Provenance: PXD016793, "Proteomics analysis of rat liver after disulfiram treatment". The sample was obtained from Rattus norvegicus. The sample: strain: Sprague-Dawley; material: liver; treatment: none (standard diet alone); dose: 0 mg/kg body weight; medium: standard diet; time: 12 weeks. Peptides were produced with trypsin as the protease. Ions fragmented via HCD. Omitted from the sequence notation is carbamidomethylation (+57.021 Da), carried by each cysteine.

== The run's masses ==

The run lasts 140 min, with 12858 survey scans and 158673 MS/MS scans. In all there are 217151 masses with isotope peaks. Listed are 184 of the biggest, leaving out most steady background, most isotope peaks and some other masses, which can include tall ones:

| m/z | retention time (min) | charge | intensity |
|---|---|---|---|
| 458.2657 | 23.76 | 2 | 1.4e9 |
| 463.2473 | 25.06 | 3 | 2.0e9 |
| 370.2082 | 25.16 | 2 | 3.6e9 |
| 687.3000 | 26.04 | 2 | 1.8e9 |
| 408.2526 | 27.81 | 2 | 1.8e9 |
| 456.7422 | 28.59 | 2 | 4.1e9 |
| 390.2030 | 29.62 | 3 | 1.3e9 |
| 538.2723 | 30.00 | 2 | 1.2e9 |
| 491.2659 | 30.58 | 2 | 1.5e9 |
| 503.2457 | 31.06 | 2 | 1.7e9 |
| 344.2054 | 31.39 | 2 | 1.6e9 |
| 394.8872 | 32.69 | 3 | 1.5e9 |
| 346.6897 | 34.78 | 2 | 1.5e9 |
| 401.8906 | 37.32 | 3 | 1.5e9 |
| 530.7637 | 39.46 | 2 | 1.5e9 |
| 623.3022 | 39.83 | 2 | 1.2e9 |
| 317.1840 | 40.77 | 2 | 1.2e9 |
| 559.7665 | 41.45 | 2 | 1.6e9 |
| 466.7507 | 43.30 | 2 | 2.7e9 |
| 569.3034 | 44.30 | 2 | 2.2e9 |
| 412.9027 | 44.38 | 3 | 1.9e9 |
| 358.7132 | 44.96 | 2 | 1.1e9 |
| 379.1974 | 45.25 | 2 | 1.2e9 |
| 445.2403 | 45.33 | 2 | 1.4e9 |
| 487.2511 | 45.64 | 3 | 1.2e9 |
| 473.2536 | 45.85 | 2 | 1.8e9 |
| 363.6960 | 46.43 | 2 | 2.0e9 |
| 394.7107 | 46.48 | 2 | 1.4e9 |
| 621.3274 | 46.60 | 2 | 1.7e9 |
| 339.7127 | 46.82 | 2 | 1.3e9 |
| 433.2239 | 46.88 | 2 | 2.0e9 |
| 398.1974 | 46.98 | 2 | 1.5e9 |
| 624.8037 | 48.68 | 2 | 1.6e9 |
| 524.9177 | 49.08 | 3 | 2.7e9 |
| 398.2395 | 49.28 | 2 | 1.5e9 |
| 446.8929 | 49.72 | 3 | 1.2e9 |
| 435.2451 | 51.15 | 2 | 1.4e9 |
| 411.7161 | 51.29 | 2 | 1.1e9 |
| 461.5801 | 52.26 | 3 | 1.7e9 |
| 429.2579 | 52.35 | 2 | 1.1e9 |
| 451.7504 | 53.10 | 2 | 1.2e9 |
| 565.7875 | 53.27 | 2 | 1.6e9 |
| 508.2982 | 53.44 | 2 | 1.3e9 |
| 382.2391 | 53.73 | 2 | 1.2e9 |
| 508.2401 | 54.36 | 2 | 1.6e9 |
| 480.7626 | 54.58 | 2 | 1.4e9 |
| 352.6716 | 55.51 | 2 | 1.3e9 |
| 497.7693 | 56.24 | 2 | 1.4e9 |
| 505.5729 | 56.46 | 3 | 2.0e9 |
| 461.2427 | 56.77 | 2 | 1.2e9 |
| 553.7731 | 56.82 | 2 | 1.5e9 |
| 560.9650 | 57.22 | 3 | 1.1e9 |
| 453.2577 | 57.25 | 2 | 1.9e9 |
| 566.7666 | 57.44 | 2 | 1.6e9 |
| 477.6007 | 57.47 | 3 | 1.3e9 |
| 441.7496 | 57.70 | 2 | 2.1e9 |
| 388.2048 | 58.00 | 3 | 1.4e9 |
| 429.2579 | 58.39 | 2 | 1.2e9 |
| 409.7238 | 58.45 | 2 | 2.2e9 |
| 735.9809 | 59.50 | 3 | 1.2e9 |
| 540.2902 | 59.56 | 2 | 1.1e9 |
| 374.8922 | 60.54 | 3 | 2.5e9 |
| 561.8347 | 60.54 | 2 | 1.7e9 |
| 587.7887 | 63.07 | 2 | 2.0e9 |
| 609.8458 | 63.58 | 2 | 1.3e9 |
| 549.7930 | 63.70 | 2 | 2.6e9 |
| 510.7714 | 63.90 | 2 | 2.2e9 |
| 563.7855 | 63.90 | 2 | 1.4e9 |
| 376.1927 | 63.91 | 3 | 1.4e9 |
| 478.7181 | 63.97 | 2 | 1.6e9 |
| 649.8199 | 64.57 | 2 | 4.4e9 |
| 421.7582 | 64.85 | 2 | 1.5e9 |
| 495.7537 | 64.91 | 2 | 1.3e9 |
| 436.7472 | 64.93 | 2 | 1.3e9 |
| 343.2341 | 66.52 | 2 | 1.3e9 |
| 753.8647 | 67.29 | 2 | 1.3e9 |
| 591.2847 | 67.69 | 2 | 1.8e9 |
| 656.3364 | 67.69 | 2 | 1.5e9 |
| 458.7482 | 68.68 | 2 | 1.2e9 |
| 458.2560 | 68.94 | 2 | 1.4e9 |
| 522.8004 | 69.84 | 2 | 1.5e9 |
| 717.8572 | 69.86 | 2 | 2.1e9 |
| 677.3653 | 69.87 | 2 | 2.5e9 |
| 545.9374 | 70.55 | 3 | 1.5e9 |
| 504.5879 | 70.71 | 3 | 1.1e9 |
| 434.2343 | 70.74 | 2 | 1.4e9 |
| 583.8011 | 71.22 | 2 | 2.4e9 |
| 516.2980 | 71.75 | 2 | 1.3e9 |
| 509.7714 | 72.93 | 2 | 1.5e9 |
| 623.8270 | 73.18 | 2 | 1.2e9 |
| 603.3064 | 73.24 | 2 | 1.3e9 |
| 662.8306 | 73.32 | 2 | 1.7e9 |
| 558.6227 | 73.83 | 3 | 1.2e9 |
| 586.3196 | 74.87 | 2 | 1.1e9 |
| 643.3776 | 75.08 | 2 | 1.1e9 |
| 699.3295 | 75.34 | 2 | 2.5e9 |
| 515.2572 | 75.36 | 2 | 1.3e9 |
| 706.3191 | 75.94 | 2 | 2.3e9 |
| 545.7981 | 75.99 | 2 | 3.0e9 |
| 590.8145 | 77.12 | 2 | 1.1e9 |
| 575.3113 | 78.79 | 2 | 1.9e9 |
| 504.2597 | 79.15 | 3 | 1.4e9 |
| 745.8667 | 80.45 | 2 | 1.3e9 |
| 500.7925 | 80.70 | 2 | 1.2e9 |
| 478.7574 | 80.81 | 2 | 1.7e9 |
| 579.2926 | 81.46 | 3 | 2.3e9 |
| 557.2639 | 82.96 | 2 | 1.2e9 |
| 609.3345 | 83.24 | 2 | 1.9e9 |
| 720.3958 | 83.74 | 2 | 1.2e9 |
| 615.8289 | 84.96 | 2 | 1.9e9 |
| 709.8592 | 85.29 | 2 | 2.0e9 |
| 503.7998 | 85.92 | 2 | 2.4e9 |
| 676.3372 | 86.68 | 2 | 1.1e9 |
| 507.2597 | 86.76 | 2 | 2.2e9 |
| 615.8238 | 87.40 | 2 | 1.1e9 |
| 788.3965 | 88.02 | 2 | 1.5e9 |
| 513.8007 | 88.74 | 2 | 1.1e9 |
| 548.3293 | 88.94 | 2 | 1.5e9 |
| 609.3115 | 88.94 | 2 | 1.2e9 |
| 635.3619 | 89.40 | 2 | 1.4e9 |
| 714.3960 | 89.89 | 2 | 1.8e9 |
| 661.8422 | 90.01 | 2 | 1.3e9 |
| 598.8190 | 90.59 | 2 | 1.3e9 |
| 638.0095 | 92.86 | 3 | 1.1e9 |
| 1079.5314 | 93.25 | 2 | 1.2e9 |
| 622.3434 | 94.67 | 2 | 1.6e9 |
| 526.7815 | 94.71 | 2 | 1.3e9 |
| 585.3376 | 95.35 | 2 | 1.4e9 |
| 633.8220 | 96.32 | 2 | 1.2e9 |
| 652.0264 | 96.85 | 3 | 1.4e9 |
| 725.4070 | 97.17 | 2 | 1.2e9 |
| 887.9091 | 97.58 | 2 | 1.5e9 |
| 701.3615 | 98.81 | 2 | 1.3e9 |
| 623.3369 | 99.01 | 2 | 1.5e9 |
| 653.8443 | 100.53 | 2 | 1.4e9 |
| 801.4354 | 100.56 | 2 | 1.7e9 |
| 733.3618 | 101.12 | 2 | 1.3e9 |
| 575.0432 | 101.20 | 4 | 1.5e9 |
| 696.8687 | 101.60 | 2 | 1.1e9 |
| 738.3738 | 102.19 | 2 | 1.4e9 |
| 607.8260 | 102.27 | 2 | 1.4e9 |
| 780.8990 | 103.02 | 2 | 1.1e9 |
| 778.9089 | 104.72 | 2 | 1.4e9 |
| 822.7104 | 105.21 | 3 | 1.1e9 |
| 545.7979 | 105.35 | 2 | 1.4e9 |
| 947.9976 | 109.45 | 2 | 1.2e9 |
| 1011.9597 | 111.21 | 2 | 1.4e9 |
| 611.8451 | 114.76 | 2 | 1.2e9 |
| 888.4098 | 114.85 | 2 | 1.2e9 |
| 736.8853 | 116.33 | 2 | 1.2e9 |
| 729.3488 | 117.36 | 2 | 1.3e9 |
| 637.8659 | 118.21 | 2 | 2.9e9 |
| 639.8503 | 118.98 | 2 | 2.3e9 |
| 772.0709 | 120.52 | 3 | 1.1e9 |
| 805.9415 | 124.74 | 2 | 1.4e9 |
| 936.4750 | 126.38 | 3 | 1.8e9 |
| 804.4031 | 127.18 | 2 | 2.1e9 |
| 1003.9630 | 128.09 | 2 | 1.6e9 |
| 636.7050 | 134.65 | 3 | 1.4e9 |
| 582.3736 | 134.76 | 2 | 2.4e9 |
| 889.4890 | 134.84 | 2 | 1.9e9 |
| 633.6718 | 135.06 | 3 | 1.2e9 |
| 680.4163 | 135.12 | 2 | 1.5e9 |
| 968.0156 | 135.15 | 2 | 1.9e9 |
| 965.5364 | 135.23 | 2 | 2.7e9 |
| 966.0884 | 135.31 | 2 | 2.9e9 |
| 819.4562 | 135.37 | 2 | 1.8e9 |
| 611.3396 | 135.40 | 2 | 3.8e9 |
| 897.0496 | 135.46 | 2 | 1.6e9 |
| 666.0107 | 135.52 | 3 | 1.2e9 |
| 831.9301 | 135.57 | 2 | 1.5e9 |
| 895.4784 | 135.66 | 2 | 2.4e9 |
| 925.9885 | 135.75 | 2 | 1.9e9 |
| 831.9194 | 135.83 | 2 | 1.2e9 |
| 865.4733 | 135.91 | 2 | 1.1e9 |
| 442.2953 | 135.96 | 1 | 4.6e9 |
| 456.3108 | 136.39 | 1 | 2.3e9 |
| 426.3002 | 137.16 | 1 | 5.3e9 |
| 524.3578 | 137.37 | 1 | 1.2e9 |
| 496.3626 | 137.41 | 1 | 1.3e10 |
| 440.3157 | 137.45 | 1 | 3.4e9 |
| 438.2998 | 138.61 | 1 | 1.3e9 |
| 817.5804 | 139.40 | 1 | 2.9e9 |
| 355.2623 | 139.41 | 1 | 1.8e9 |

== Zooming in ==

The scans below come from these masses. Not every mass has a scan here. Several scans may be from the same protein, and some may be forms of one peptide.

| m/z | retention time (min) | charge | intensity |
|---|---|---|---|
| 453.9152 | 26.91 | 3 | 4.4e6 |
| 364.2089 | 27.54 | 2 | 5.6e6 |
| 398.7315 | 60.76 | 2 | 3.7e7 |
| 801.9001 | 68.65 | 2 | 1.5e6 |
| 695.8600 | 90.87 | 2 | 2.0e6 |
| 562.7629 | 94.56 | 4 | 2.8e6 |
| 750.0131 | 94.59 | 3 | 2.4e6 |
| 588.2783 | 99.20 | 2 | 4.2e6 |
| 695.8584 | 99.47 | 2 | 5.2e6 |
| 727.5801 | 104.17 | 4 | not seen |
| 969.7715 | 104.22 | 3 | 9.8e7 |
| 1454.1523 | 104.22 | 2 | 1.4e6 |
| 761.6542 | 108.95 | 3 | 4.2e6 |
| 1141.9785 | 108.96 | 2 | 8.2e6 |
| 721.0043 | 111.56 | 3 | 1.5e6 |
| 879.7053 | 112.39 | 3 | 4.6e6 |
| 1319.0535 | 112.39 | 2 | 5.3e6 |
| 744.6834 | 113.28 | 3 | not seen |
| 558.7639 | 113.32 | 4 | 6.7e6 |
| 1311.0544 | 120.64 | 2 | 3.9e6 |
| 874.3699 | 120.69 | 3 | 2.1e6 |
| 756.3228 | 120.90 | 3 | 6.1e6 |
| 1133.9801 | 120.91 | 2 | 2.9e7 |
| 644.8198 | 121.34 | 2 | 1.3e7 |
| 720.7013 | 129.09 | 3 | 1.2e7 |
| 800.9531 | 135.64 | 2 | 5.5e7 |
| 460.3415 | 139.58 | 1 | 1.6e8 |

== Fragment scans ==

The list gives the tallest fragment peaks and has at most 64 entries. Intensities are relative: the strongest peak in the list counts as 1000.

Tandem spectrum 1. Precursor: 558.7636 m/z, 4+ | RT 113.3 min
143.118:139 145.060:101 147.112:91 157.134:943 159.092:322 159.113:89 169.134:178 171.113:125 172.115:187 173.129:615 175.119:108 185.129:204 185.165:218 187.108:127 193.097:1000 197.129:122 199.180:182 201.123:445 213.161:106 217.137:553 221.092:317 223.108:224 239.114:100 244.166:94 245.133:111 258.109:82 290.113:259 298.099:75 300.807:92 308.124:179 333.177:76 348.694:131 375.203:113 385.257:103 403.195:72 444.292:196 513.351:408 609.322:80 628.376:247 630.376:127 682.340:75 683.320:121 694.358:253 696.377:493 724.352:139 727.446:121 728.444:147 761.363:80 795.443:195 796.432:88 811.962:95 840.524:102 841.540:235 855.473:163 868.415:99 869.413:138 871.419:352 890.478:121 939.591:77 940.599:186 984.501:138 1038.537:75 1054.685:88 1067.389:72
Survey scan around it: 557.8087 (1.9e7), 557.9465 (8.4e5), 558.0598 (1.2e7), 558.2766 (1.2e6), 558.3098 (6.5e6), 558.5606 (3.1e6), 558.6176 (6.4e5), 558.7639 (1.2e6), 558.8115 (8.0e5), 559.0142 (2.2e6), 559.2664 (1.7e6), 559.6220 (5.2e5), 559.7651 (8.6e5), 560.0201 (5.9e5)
Candidates: {"AISYCHETMTGWVHDVLGR": "90%"}
Peak identities: a2 (157.134), imm W (159.092), y1 (175.119), b2 (185.129), a3 (244.166), y6^2 (348.694), y4 (444.292), y17^3 (683.320), y6 (696.377), y7 (795.443), y9 (1038.537)
Further peaks fit a co-eluting peptide: GYSLVSGGTDTHLVLVDLRPK, charge 4, m/z 557.56; its peaks: y1 (147.112), b2 (221.092), b3 (308.124), y4 (513.351), y5 (628.376), y6 (727.446), y7 (840.524)

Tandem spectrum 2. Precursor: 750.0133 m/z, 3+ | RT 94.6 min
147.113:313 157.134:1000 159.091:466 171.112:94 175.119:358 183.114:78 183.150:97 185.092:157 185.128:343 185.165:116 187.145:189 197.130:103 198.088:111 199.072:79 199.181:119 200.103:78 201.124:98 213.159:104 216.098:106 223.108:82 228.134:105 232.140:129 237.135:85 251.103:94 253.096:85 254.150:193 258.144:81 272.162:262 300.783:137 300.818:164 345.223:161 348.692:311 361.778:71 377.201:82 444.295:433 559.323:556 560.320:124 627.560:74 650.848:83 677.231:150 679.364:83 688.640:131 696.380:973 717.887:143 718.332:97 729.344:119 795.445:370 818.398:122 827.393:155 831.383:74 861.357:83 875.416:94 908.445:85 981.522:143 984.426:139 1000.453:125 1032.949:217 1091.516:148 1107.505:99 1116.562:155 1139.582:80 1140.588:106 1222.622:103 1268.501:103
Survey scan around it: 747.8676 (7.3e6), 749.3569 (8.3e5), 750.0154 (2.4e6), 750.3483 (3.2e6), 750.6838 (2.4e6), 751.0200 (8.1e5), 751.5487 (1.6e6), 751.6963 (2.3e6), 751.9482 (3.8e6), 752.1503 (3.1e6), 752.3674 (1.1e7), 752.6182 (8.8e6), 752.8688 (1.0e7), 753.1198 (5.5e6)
Against scan 1, this peptide measures about 15.99 Da heavier. Shared peaks include that scan's b2, y1, y4, y6, y6^2 and y7. Shifted by that mass, divided by the ion's charge: scan 1's y17^3 to 688.640.
Candidates: {"AISYCHETM[Oxidation]TGWVHDVLGR": "99%"}
Peak identities: a2 (157.134), imm W (159.091), internal LG (171.112), y1 (175.119), internal IS-H2O (183.114), b2 (185.128), internal VL-CO (185.165), internal IS (201.124), internal VL (213.159), internal SY-CO (223.108), y2 (232.140), internal VH (237.135), internal SY (251.103), b3-H2O (254.150), b3 (272.162), y3 (345.223), y6^2 (348.692), y4 (444.295), y5 (559.323), y6-NH3 (679.364), y17^3 (688.640), y6 (696.380), y7 (795.445), y14-H2O^2 (818.398), y14^2 (827.393), b7 (861.357), y8 (981.522), y10 (1139.582), y10+i (1140.588)

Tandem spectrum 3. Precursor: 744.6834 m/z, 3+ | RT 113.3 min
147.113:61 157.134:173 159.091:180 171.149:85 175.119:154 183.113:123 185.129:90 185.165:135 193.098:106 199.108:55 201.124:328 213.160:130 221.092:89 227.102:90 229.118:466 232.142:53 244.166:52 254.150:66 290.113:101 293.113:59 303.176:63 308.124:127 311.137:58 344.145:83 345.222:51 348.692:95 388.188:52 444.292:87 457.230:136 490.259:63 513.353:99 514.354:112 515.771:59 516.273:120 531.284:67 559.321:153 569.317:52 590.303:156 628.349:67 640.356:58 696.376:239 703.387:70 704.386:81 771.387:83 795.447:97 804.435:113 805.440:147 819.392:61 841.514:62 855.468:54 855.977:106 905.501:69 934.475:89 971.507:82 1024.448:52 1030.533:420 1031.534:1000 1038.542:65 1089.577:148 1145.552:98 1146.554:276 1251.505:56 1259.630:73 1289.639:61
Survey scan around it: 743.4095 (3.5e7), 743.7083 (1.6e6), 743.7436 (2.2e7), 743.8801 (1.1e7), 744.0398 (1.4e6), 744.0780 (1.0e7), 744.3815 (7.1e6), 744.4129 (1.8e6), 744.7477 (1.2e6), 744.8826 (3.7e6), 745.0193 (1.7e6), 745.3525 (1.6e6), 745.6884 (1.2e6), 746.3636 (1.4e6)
Same neutral mass as scan 1, at another charge and at about the same time. The peaks in common include scan 1's b2, y1, y4, y6, y6^2, y7 and y9.
Candidates: {"AISYCHETMTGWVHDVLGR": "99%"}
Peak identities: a2 (157.134), imm W (159.091), y1 (175.119), b2 (185.129), y2 (232.142), a3 (244.166), b3-H2O (254.150), y3 (345.222), y6^2 (348.692), y4 (444.292), y5 (559.321), y6 (696.376), y7 (795.447), y14^2 (819.392), y17^2 (1024.448), y9 (1038.542), b11 (1251.505)
Further peaks fit a co-eluting peptide: LDIDPETITWQR, charge 2, m/z 743.88; its peaks: b2 (229.118), y2 (303.176), b4 (457.230), y4 (590.303), y5 (703.387), y6 (804.435), y8 (1030.533), y9 (1145.552)

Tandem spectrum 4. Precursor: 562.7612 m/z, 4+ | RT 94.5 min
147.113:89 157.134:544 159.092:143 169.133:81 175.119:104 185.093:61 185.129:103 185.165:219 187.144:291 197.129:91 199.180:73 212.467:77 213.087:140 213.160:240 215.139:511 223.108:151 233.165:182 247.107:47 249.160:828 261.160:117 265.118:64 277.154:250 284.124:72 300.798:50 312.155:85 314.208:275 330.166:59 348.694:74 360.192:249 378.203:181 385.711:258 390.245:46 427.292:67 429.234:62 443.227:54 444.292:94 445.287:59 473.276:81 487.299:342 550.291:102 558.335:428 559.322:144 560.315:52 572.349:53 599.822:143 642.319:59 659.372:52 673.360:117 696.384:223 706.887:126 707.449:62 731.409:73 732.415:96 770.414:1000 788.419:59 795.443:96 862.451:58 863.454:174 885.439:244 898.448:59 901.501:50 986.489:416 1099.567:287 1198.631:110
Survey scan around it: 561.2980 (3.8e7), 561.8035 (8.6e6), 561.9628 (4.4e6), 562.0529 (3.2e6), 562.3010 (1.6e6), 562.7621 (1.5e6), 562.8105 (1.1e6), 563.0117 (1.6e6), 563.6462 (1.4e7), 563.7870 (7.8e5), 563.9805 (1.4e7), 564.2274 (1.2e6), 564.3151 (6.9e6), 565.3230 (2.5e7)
Same neutral mass as scan 2, at another charge and at about the same time. Shared peaks include that scan's b2, y1, y4, y5, y6, y6^2 and y7.
Candidates: {"AISYCHETM[Oxidation]TGWVHDVLGR": "90%"}
Peak identities: a2 (157.134), imm W (159.092), y1 (175.119), b2 (185.129), y6^2 (348.694), y4 (444.292), y5 (559.322), y6 (696.384), y7 (795.443)
Further peaks fit a co-eluting peptide: LYTLVLTDPDAPSRK, charge 3, m/z 563.65; its peaks: y1 (147.113), b2 (277.154), b3 (378.203), y3 (390.245), y4 (487.299), y5 (558.335), y6 (673.360), y7 (770.414), y8 (885.439), y9 (986.489)

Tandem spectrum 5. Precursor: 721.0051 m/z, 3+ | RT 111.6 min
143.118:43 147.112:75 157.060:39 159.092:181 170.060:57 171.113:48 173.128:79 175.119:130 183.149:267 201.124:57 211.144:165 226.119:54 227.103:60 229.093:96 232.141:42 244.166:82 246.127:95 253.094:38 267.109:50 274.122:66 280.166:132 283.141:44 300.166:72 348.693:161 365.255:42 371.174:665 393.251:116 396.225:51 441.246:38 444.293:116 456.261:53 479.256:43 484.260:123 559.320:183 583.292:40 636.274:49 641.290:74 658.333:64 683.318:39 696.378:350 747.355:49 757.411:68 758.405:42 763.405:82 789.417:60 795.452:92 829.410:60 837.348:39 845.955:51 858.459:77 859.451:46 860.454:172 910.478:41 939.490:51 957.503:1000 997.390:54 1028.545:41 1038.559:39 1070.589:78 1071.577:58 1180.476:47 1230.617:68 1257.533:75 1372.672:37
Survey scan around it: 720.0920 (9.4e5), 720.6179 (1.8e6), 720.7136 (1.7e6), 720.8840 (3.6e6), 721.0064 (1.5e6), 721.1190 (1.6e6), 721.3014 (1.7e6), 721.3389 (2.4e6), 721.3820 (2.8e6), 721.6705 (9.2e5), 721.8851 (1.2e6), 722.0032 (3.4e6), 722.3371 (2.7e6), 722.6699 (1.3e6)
Relative to scan 1, the neutral mass is about 71.03 Da lighter. Recurring here: scan 1's y1, y4, y6, y6^2, y7 and y9.
Candidates: {"ISYCHETMTGWVHDVLGR": "99%"}
Peak identities: imm W (159.092), a2 (173.128), y1 (175.119), b2 (201.124), y2 (232.141), y5^2 (280.166), y6^2 (348.693), y4 (444.293), y5 (559.320), y6 (696.378), y7 (795.452), y9 (1038.559), b10 (1180.476)

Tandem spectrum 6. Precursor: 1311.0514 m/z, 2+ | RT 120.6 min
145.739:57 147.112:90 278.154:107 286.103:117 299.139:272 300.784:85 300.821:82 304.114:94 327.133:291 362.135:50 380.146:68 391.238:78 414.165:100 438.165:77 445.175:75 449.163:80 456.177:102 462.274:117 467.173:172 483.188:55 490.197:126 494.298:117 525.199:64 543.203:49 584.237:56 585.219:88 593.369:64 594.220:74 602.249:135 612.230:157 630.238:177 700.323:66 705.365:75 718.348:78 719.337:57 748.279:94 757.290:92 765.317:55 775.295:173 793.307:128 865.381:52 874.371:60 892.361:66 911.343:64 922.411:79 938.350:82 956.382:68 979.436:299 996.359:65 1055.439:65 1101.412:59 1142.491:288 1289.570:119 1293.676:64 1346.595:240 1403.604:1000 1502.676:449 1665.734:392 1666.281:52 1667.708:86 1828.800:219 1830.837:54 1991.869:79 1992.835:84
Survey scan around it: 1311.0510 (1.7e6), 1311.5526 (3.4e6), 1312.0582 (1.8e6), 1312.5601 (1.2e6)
Candidates: {"YYSSEYYYVGGFYGGCNEALMK": "99%"}
Peak identities: y1 (147.112), y2 (278.154), internal SSE-H2O (286.103), a2 (299.139), internal SSE (304.114), b2 (327.133), internal SEY-H2O (362.135), internal SEY (380.146), y3 (391.238), b3 (414.165), internal EYY-H2O (438.165), internal EYY (456.177), y4 (462.274), internal YSSE (467.173), b4-H2O (483.188), internal YYY (490.197), a5 (602.249), b5-H2O (612.230), b5 (630.238), y6 (705.365), b6-H2O (775.295), b6 (793.307), y7 (865.381), y8 (922.411), b7-H2O (938.350), b7 (956.382), y9 (979.436), b8-H2O (1101.412), y10 (1142.491), y11 (1289.570), y12 (1346.595), y13 (1403.604), y14 (1502.676), y15 (1665.734), y16 (1828.800), y17 (1991.869)

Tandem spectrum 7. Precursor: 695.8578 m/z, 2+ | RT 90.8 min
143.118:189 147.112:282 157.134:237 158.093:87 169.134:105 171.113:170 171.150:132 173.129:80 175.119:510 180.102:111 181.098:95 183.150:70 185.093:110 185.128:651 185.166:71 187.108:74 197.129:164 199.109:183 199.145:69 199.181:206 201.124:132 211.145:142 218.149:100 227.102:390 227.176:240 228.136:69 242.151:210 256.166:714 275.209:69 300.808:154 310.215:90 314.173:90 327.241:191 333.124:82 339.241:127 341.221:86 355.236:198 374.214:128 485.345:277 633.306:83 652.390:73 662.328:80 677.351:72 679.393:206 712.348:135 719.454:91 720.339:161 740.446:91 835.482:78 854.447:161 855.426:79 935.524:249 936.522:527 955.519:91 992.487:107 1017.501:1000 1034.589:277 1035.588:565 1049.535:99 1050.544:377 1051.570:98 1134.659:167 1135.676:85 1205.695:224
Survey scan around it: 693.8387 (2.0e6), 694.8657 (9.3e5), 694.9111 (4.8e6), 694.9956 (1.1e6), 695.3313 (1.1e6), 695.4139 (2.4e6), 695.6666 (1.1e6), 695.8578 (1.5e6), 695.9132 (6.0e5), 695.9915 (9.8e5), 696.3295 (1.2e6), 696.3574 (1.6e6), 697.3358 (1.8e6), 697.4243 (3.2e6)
Candidates: {"ILM[Oxidation]PSLSPTMER": "90%"}
Peak identities: y1-NH3 (158.093), y1 (175.119), a2 (199.181), b2 (227.176), b3-CH4SO (310.215), b3 (374.214), y5 (633.306), y6 (720.339), y9 (1017.501)

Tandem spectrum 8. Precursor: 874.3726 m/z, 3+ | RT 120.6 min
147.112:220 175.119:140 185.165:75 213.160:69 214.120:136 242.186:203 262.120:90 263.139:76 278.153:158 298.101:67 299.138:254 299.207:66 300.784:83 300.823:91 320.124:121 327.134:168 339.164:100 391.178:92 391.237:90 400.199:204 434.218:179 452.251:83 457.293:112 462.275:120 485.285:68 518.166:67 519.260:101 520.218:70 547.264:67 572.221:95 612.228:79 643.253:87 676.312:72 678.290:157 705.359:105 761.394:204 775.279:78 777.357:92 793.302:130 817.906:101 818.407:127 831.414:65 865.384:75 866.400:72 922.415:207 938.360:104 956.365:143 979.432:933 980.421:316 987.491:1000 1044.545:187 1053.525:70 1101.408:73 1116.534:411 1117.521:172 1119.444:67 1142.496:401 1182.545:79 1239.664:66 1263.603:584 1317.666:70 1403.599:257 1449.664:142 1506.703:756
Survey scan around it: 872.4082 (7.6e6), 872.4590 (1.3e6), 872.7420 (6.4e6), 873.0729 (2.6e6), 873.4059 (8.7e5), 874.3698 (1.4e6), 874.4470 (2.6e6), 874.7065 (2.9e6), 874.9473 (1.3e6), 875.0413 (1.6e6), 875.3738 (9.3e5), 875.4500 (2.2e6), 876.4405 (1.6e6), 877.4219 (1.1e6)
Same neutral mass as scan 6, in a different charge state and at about the same time. Recurring here: that scan's y3, y4, y6, y7, y8, y9, y10 and y13.
Candidates: {"YYSSEYYYVGGFYGGCNEALMK": "99%"}
Peak identities: y1 (147.112), internal VGG (214.120), internal GGF (262.120), y2 (278.153), a2 (299.138), b2 (327.134), y3 (391.237), y4 (462.275), b5-H2O (612.228), y6 (705.359), b6 (793.302), y7 (865.384), y8 (922.415), b7-H2O (938.360), b7 (956.365), y9 (979.432), b8-H2O (1101.408), y10 (1142.496), y13 (1403.599)
Further peaks fit a co-eluting peptide: IKGWFEPLVEDMQR, charge 2, m/z 874.45; its peaks: y1 (175.119), b2 (242.186), b3 (299.207), y3 (434.218), b4 (485.285), y5 (678.290), b6 (761.394), y6 (777.357), y8 (987.491), y9 (1116.534), y10 (1263.603), y12 (1506.703)

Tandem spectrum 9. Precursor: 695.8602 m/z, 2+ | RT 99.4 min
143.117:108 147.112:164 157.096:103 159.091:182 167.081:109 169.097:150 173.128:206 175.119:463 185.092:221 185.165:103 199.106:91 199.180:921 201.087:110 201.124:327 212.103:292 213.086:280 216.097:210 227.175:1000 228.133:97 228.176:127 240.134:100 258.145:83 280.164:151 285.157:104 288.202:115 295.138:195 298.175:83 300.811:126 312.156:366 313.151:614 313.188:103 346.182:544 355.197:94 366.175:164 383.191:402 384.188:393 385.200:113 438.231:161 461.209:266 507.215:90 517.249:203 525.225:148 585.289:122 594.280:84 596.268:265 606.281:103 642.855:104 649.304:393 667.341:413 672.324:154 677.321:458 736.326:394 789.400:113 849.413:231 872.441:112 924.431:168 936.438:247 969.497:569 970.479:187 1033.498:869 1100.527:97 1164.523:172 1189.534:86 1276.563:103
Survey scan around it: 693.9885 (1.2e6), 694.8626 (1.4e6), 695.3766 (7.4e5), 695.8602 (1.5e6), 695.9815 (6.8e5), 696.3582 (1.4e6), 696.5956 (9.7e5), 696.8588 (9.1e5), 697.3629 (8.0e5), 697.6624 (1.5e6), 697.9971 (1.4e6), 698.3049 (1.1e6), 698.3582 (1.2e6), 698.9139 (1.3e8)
Candidates: {"ILMPSLSPTM[Oxidation]ER": "99%"}
Peak identities: y1 (175.119), a2 (199.180), b2 (227.175), internal PSL-H2O (280.164), internal PSL (298.175), y9^2 (517.249), y5 (649.304), y6 (736.326), y7 (849.413), y8-CH4SO (872.441), y8 (936.438), y9-CH4SO (969.497), y9 (1033.498), y10 (1164.523)

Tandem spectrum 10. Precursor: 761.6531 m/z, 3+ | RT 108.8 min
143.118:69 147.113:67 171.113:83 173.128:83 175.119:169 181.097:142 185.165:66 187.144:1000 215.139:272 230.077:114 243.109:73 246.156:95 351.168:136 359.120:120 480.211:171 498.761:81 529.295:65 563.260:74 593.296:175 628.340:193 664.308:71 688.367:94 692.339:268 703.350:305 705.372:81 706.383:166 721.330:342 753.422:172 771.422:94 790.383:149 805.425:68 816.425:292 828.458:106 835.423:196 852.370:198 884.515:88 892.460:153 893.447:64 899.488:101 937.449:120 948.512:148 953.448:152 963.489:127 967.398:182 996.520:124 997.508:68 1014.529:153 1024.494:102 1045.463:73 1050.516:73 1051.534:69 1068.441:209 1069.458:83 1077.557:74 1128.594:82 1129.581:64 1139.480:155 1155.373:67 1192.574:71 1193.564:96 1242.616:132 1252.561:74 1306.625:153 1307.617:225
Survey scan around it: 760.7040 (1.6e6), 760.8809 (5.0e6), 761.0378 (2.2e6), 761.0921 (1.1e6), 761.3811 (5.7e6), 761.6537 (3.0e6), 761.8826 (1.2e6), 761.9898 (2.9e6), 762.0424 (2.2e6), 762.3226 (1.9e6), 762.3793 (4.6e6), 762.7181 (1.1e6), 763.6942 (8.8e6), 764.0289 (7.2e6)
Candidates: {"NQESCGSCYSFASLGM[Oxidation]LEAR": "90%"}
Peak identities: y1 (175.119), b2 (243.109), y2 (246.156), y6-CH4SO (628.340), y6 (692.339), y7 (805.425), y8-CH4SO (828.458), y8 (892.460), y9 (963.489)
Further peaks fit a co-eluting peptide: TLNDELEIIEGM[Oxidation]K, charge 2, m/z 760.88; its peaks: y1 (147.113), b2 (215.139), y3 (351.168), y4 (480.211), y5 (593.296), y6 (706.383), y7 (835.423), y8 (948.512), y9 (1077.557), y10 (1192.574), y11 (1306.625)

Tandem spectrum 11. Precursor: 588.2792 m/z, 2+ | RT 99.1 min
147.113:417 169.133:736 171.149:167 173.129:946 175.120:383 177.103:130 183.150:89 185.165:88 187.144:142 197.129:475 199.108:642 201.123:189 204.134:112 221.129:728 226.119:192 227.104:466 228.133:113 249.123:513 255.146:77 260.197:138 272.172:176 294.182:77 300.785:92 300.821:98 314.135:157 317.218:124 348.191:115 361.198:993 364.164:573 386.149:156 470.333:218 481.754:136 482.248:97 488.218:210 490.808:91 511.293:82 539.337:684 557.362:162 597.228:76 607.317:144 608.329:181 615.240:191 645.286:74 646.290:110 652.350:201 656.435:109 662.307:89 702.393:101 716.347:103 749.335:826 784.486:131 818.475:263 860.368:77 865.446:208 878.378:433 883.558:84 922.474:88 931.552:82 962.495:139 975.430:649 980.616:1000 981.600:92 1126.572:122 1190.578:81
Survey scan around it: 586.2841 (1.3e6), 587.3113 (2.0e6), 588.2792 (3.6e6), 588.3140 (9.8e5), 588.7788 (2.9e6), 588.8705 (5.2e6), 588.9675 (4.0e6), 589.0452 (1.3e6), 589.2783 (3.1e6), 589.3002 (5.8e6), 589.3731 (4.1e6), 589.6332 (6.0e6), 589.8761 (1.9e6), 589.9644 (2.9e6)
Candidates: {"SLPESWDWR": "99%"}
Peak identities: a2 (173.129), y1 (175.120), b2 (201.123), internal PES (314.135), y2 (361.198), y7^2 (488.218), internal PESWD (615.240), y4 (662.307), y5 (749.335), y6-H2O (860.368), y6 (878.378), y7 (975.430)

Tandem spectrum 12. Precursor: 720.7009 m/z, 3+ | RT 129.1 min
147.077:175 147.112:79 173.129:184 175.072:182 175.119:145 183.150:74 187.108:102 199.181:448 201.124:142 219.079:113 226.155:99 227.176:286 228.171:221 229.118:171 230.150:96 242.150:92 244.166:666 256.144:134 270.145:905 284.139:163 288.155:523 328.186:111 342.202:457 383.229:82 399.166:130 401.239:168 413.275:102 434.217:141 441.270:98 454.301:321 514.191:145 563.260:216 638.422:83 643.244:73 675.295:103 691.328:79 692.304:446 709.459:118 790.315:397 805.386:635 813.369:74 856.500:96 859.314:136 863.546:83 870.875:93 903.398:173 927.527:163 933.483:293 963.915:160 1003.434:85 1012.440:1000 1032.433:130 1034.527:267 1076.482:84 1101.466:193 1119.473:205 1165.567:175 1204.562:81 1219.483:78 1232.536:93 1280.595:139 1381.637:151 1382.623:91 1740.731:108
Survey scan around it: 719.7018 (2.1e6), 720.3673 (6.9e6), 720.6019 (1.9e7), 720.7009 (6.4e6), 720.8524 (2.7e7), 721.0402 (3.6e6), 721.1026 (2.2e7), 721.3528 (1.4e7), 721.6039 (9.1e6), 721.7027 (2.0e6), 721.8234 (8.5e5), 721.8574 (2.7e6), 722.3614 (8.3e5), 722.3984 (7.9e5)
Candidates: {"RGTDECAIESIAM[Oxidation]AAIPIPK at M+1": "99%"}
Peak identities: y1 (147.112), y2-H2O (226.155), y2 (244.166), y4 (454.301), y6 (638.422), y7 (709.459), b7 (790.315), y8 (856.500), b8 (903.398), y9 (927.527), b9 (1032.433), b10-H2O (1101.466), b10 (1119.473), a11 (1204.562), b11 (1232.536)

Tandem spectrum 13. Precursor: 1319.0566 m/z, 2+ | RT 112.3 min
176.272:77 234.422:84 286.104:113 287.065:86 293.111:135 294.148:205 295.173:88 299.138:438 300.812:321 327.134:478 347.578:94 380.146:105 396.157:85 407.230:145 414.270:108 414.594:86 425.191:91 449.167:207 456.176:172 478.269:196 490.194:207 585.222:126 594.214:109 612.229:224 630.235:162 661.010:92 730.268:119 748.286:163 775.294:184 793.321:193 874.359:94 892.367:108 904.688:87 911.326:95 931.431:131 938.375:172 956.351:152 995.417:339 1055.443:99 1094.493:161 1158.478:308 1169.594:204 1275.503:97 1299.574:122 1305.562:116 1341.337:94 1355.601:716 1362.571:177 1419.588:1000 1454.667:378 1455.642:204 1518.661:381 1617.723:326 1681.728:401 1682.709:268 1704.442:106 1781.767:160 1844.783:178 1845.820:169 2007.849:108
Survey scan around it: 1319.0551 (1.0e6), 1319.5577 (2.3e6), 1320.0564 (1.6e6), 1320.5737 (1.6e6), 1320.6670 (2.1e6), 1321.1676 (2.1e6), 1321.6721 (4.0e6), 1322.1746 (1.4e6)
Against scan 8, this peptide measures about 16.00 Da heavier. Recurring here: scan 8's b2 and b7. Shifted by that mass: that scan's y2 to 294.148, y3 to 407.230, y4 to 478.269, y9 to 995.417, y10 to 1158.478.
Candidates: {"YYSSEYYYVGGFYGGCNEALM[Oxidation]K": "99%"}
Peak identities: internal EY (293.111), y2 (294.148), a2 (299.138), b2 (327.134), b3-H2O (396.157), y3 (407.230), y4-CH4SO (414.270), internal EYY (456.176), y4 (478.269), internal YYY (490.194), b5-H2O (612.229), b5 (630.235), b6-H2O (775.294), b7 (956.351), y9 (995.417), y10 (1158.478), b10 (1275.503), y11 (1305.562), y13-CH4SO (1355.601), y12 (1362.571), y13 (1419.588), y14-CH4SO (1454.667), y14 (1518.661), y15-CH4SO (1617.723), y15 (1681.728), y16 (1844.783), y17 (2007.849)

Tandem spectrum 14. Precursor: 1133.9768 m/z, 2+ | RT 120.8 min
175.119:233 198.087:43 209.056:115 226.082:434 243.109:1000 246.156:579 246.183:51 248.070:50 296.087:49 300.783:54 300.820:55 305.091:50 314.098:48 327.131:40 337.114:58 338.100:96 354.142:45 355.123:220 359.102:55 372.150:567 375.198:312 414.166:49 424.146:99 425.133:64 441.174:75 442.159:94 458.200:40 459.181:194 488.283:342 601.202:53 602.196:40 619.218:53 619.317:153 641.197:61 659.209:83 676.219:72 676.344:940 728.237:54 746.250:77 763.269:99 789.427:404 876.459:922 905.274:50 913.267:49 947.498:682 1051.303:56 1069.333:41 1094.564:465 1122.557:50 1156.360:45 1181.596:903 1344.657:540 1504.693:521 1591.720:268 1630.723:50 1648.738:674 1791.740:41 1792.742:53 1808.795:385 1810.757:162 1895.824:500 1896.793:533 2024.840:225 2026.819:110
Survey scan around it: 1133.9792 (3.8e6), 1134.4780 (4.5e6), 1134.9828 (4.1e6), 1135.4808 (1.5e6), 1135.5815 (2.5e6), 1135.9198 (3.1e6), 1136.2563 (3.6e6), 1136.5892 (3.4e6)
Relative to scan 10, the neutral mass is about 16.00 Da lighter. The peaks in common include that scan's b2, y1 and y2. Moved by the same mass: that scan's y6 to 676.344, y7 to 789.427, y8 to 876.459, y9 to 947.498.
Candidates: {"NQESCGSCYSFASLGMLEAR": "99%"}
Peak identities: y1 (175.119), b2-NH3 (226.082), b2 (243.109), y2 (246.156), internal SC (248.070), internal SCG (305.091), b3-H2O (354.142), b3-NH3 (355.123), b3 (372.150), y3 (375.198), b4-H2O (441.174), b4-NH3 (442.159), b4 (459.181), y4 (488.283), b5-H2O (601.202), b5 (619.218), y5 (619.317), b6-NH3 (659.209), y6 (676.344), b7 (763.269), y7 (789.427), y8 (876.459), y9 (947.498), b9-NH3 (1069.333), y10 (1094.564), b10-NH3 (1156.360), y11 (1181.596), y12 (1344.657), y13 (1504.693), y14 (1591.720), y15-H2O (1630.723), y15 (1648.738), y16-NH3 (1791.740), y16-NH3+i (1792.742), y17 (1895.824), y18 (2024.840)

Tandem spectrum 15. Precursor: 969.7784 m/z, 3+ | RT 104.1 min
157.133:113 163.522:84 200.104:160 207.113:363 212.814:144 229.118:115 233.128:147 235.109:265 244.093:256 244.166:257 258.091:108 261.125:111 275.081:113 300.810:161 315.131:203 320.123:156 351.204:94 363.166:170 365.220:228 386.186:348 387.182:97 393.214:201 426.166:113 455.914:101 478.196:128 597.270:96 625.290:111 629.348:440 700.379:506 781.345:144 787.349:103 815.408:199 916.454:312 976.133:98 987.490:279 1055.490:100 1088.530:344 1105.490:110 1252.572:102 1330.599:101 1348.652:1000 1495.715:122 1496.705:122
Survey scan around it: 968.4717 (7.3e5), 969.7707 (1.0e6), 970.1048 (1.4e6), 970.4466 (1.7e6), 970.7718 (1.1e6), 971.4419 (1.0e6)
Candidates: {"YAQDFGVVEENCFPYTATDAPCKPK": "90%"}
Peak identities: internal AQ (200.104), a2 (207.113), internal VE (229.118), internal PY-CO (233.128), b2 (235.109), internal QD (244.093), y2 (244.166), internal PC (258.091), internal PY (261.125), internal NC (275.081), internal AQD (315.131), internal DFG (320.123), b3 (363.166), internal PCK (386.186), b4 (478.196), y5 (629.348), y6 (700.379), b7 (781.345), y7 (815.408), y8 (916.454), y9 (987.490), y10 (1088.530), b11 (1252.572), y12 (1348.652), y13 (1495.715)

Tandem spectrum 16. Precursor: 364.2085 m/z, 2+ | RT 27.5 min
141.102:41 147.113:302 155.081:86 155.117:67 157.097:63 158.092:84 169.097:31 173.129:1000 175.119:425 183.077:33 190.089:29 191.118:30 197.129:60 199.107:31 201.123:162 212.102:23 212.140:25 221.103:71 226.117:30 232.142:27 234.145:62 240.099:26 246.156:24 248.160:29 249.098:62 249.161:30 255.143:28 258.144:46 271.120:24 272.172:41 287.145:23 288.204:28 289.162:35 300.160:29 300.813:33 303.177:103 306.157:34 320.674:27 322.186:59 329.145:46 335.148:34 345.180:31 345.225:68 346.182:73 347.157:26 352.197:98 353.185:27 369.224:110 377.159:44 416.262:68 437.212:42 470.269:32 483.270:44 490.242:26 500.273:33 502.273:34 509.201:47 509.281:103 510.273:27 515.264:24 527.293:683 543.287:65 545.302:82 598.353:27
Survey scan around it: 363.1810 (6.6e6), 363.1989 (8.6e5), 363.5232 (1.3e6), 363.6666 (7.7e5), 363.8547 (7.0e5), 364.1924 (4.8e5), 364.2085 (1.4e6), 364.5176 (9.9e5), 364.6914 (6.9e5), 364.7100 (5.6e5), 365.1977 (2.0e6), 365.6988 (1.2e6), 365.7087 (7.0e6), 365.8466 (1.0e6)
Candidates: {"TVGTPPR": "95%"}
Peak identities: internal VG (157.097), y1-NH3 (158.092), a2 (173.129), y1 (175.119), internal TP (199.107), b2 (201.123), y2-NH3 (255.143), b3 (258.144), y2 (272.172), y3-NH3 (352.197), y3 (369.224), y4 (470.269), y5-H2O (509.281), y5-NH3 (510.273), y5 (527.293)

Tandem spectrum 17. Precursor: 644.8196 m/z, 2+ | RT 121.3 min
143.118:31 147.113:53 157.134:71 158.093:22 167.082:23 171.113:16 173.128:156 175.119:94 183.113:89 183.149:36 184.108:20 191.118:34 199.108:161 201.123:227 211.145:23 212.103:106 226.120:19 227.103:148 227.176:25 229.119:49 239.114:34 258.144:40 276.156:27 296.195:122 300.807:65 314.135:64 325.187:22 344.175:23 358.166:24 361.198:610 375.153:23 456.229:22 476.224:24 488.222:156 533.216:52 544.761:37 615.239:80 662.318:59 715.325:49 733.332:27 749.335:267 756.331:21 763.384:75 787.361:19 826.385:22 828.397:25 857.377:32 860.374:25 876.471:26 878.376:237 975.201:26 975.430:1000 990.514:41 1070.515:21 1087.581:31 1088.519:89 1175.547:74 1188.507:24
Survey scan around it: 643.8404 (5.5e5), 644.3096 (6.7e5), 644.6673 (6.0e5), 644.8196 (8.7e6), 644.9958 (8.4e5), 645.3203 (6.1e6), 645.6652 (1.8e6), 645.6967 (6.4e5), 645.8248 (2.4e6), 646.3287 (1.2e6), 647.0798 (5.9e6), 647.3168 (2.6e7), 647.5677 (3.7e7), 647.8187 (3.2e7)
Relative to scan 11, this peptide measures about 113.08 Da heavier. The peaks in common include that scan's y1, y2, y5, y6, y7 and y7^2.
Candidates: {"LSLPESWDWR": "99%"}
Peak identities: y1-NH3 (158.093), a2 (173.128), y1 (175.119), b2-H2O (183.113), internal LP-CO (183.149), internal PE-CO (199.108), b2 (201.123), internal LP (211.145), internal PE (227.103), b3-H2O (296.195), internal PES (314.135), y2-NH3 (344.175), y2 (361.198), y3 (476.224), y7^2 (488.222), y8^2 (544.761), internal PESWD (615.239), y5 (749.335), y6-H2O (860.374), y6 (878.376), y7 (975.430), y8 (1088.519), y9 (1175.547)

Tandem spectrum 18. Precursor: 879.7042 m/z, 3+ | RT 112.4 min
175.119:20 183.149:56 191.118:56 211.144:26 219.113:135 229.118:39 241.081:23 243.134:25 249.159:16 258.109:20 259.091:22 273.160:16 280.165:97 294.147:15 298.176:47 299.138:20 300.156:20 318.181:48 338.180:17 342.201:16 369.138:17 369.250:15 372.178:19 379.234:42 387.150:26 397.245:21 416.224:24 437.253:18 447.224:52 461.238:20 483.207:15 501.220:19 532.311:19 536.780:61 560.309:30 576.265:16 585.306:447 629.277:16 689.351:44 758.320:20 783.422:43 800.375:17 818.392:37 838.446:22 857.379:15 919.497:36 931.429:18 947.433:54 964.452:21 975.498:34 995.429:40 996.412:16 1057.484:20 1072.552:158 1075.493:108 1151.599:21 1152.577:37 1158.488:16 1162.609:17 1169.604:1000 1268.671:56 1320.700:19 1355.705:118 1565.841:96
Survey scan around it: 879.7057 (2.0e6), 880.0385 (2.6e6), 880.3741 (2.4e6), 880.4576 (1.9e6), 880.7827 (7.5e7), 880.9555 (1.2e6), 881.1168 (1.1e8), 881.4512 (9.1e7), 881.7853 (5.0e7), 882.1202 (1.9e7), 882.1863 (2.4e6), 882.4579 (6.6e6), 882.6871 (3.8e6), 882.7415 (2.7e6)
The same neutral mass as scan 13, at another charge and at about the same time. The peaks in common include scan 13's y2, y9 and y10.
Candidates: {"YYSSEYYYVGGFYGGCNEALM[Oxidation]K": "60%"}
Peak identities: y2 (294.147), a2 (299.138), y4-NH3 (461.238), y9-CH4SO (931.429), y9 (995.429), y10 (1158.488)

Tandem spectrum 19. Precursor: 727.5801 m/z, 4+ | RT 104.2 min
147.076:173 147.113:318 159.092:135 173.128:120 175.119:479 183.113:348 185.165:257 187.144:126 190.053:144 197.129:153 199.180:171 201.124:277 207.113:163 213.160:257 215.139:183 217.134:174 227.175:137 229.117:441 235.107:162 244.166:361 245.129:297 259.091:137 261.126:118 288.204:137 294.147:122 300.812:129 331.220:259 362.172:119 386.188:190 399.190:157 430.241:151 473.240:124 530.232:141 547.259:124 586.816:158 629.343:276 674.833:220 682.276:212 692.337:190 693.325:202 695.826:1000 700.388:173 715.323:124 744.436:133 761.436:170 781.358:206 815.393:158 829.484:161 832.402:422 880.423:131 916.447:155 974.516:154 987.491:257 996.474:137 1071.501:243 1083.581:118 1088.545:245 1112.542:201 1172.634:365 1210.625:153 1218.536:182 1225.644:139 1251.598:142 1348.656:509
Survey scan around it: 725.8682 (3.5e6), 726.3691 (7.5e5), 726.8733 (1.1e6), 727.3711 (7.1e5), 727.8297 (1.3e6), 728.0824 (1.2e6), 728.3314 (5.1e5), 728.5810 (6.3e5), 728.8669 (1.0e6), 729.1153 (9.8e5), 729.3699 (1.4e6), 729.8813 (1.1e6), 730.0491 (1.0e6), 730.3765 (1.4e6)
Same neutral mass as scan 15, in a different charge state and at about the same time. The peaks in common include scan 15's y2, y5, y6, y7, y8, y9, y10 and y12.
Candidates: {"YAQDFGVVEENCFPYTATDAPCKPK": "99%"}
Peak identities: y1 (147.113), a2 (207.113), b2 (235.107), y2 (244.166), internal PYT (362.172), internal PCK (386.188), y5 (629.343), y12^2 (674.833), b6 (682.276), y6 (700.388), b7 (781.358), y7 (815.393), b8 (880.423), y8 (916.447), y9 (987.491), y10-NH3 (1071.501), y10 (1088.545), y11 (1251.598), y12 (1348.656)

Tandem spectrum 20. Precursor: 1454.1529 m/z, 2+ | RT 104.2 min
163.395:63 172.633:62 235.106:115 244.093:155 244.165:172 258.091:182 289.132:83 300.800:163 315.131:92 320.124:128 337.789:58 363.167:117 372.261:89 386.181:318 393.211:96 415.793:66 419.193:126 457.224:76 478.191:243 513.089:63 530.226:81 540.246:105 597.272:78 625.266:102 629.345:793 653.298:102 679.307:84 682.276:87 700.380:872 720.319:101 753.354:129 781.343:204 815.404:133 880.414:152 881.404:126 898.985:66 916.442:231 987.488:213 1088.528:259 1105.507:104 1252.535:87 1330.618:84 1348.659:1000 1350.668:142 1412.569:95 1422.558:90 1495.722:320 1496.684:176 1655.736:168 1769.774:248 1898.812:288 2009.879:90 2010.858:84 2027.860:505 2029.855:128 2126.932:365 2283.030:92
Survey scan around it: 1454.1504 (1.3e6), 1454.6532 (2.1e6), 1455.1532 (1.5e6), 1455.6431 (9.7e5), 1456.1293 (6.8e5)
The same neutral mass as scan 19, in a different charge state and at about the same time. Recurring here: that scan's y2, y5, y6, y7, y8, y9, y10 and y12.
Candidates: {"YAQDFGVVEENCFPYTATDAPCKPK": "99%"}
Peak identities: b2 (235.106), internal QD (244.093), y2 (244.165), internal PC (258.091), internal CK (289.132), internal AQD (315.131), internal DFG (320.124), b3 (363.167), y3 (372.261), internal PCK (386.181), internal DFGV (419.193), internal VVEE (457.224), b4 (478.191), b5 (625.266), y5 (629.345), b6 (682.276), y6 (700.380), a7 (753.354), b7 (781.343), y7 (815.404), b8 (880.414), y8 (916.442), y9 (987.488), y10 (1088.528), b11 (1252.535), y12-H2O (1330.618), y12 (1348.659), b12 (1412.569), y13 (1495.722), y14 (1655.736), y15 (1769.774), y16 (1898.812), y17-H2O (2009.879), y17-NH3 (2010.858), y17 (2027.860), y18 (2126.932), y20 (2283.030)

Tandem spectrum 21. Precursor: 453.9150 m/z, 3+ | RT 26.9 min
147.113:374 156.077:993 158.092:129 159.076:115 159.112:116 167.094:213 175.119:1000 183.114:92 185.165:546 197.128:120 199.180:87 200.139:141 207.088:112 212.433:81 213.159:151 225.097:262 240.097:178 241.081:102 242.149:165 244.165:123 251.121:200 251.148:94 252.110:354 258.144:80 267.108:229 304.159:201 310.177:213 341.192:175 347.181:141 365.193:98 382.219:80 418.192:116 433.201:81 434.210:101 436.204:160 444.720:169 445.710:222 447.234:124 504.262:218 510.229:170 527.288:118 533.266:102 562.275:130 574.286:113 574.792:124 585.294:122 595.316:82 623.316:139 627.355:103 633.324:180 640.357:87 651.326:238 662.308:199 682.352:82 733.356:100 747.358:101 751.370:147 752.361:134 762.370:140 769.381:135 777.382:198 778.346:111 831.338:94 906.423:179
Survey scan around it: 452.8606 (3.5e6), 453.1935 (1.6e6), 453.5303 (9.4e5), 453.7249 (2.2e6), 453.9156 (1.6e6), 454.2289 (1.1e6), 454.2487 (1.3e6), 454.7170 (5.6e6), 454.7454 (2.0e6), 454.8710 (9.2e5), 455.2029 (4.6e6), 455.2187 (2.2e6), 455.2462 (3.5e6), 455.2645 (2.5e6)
Candidates: {"VLLQAHNHHYK": "90%"}
Peak identities: y1 (147.113), a2 (185.165), b2 (213.159), y2 (310.177), y3 (447.234), y9^2 (574.286), y9^2+i (574.792), y7 (906.423)

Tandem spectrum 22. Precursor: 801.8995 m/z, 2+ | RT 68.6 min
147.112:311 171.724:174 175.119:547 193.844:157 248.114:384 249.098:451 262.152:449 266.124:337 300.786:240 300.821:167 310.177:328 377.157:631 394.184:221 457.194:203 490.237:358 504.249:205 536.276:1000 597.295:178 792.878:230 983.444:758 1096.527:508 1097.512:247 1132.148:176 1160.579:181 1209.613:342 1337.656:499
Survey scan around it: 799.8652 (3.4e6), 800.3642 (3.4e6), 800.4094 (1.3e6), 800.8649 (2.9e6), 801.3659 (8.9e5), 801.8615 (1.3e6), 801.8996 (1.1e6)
Candidates: {"QHQLITVTMSSDSR": "90%"}
Peak identities: y1 (175.119), b2-H2O (248.114), b2-NH3 (249.098), y2 (262.152), b2 (266.124), b3-NH3 (377.157), b3 (394.184), b4-NH3 (490.237), y9 (983.444), y10 (1096.527), y11 (1209.613), y12 (1337.656)

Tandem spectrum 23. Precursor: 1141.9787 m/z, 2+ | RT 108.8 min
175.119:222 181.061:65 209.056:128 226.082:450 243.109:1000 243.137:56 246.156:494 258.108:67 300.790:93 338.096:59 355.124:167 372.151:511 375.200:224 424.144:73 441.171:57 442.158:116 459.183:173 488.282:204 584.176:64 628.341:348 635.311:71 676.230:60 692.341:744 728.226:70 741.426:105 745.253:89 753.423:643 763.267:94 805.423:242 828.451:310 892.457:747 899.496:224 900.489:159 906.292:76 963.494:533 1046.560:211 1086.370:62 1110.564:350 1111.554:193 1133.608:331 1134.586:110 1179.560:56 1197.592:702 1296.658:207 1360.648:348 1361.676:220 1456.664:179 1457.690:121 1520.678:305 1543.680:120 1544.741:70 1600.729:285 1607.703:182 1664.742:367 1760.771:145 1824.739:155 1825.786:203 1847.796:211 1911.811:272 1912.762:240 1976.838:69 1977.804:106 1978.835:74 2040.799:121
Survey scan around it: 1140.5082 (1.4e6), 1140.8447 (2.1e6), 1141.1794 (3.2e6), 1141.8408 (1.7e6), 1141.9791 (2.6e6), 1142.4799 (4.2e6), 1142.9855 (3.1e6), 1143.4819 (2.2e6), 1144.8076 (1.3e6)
The same neutral mass as scan 10, at another charge and at about the same time. The peaks in common include that scan's b2, y1, y2, y6, y7, y8 and y9.
Candidates: {"NQESCGSCYSFASLGM[Oxidation]LEAR": "99%"}
Peak identities: y1 (175.119), b2-NH3 (226.082), b2 (243.109), y2 (246.156), internal QE (258.108), b3-NH3 (355.124), b3 (372.151), y3 (375.200), b4-H2O (441.171), b4-NH3 (442.158), b4 (459.183), y4 (488.282), y6-CH4SO (628.341), y5 (635.311), b6 (676.230), y6 (692.341), y7-CH4SO (741.426), b7-H2O (745.253), b7 (763.267), y7 (805.423), y8 (892.457), y9-CH4SO (899.496), y9 (963.494), y10-CH4SO (1046.560), b9 (1086.370), y10 (1110.564), y11 (1197.592), y12-CH4SO (1296.658), y12 (1360.648), y13 (1520.678), y14 (1607.703), y15 (1664.742), y16-CH4SO (1760.771), y17-CH4SO (1847.796), y17 (1911.811), y18-CH4SO (1976.838)

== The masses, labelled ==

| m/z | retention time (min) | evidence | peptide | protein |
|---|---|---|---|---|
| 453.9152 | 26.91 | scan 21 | VLLQAHNHHYK | Slc25a16 |
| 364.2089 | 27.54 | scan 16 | TVGTPPR | Pdhx |
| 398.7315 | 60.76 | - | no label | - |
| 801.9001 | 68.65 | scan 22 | QHQLITVTMSSDSR | Pdhx |
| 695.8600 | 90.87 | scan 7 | ILM[Oxidation]PSLSPTMER | Pdhx |
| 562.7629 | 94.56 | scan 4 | AISYCHETM[Oxidation]TGWVHDVLGR | Ctsc |
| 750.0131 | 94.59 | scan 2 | AISYCHETM[Oxidation]TGWVHDVLGR | Ctsc |
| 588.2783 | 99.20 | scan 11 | SLPESWDWR | Ctsc |
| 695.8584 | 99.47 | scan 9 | ILMPSLSPTM[Oxidation]ER | Pdhx |
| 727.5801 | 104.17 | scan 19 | YAQDFGVVEENCFPYTATDAPCKPK | Ctsc |
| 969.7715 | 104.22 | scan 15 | YAQDFGVVEENCFPYTATDAPCKPK | Ctsc |
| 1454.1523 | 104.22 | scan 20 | YAQDFGVVEENCFPYTATDAPCKPK | Ctsc |
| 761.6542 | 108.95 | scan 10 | NQESCGSCYSFASLGM[Oxidation]LEAR | Ctsc |
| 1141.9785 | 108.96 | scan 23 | NQESCGSCYSFASLGM[Oxidation]LEAR | Ctsc |
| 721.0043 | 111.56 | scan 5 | ISYCHETMTGWVHDVLGR | Ctsc |
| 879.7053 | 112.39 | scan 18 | YYSSEYYYVGGFYGGCNEALM[Oxidation]K (uncertain) | Ctsc, if the peptide is right |
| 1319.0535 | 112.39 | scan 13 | YYSSEYYYVGGFYGGCNEALM[Oxidation]K | Ctsc |
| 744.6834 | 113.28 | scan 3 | AISYCHETMTGWVHDVLGR | Ctsc |
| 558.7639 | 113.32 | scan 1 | AISYCHETMTGWVHDVLGR | Ctsc |
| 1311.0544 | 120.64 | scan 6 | YYSSEYYYVGGFYGGCNEALMK | Ctsc |
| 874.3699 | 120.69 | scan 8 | YYSSEYYYVGGFYGGCNEALMK | Ctsc |
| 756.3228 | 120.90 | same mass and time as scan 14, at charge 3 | NQESCGSCYSFASLGMLEAR | Ctsc |
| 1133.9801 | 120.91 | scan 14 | NQESCGSCYSFASLGMLEAR | Ctsc |
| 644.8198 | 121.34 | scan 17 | LSLPESWDWR | Ctsc |
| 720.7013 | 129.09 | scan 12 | RGTDECAIESIAM[Oxidation]AAIPIPK at M+1 | Ctsc |
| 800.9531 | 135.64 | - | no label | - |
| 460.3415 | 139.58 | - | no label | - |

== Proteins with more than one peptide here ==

- Scans 1, 2, 3, 4, 5, 6, 8, 10, 11, 12, 13, 14, 15, 17, 19, 20 and 23: 8 peptides of Dipeptidyl peptidase 1 (Ctsc, P80067). These scans cover residues 114-132, 228-237, 250-269, 309-333, 339-360 and 442-461 of its 462 residues. Scan 18 may belong here too.
- Scans 7, 9, 16 and 22: 3 peptides of Dihydrolipoamide acetyltransferase component of pyruvate dehydrogenase complex (Pdhx, A0ABK0LDD1). These scans cover residues 91-102, 209-215 and 497-510 of its 535 residues.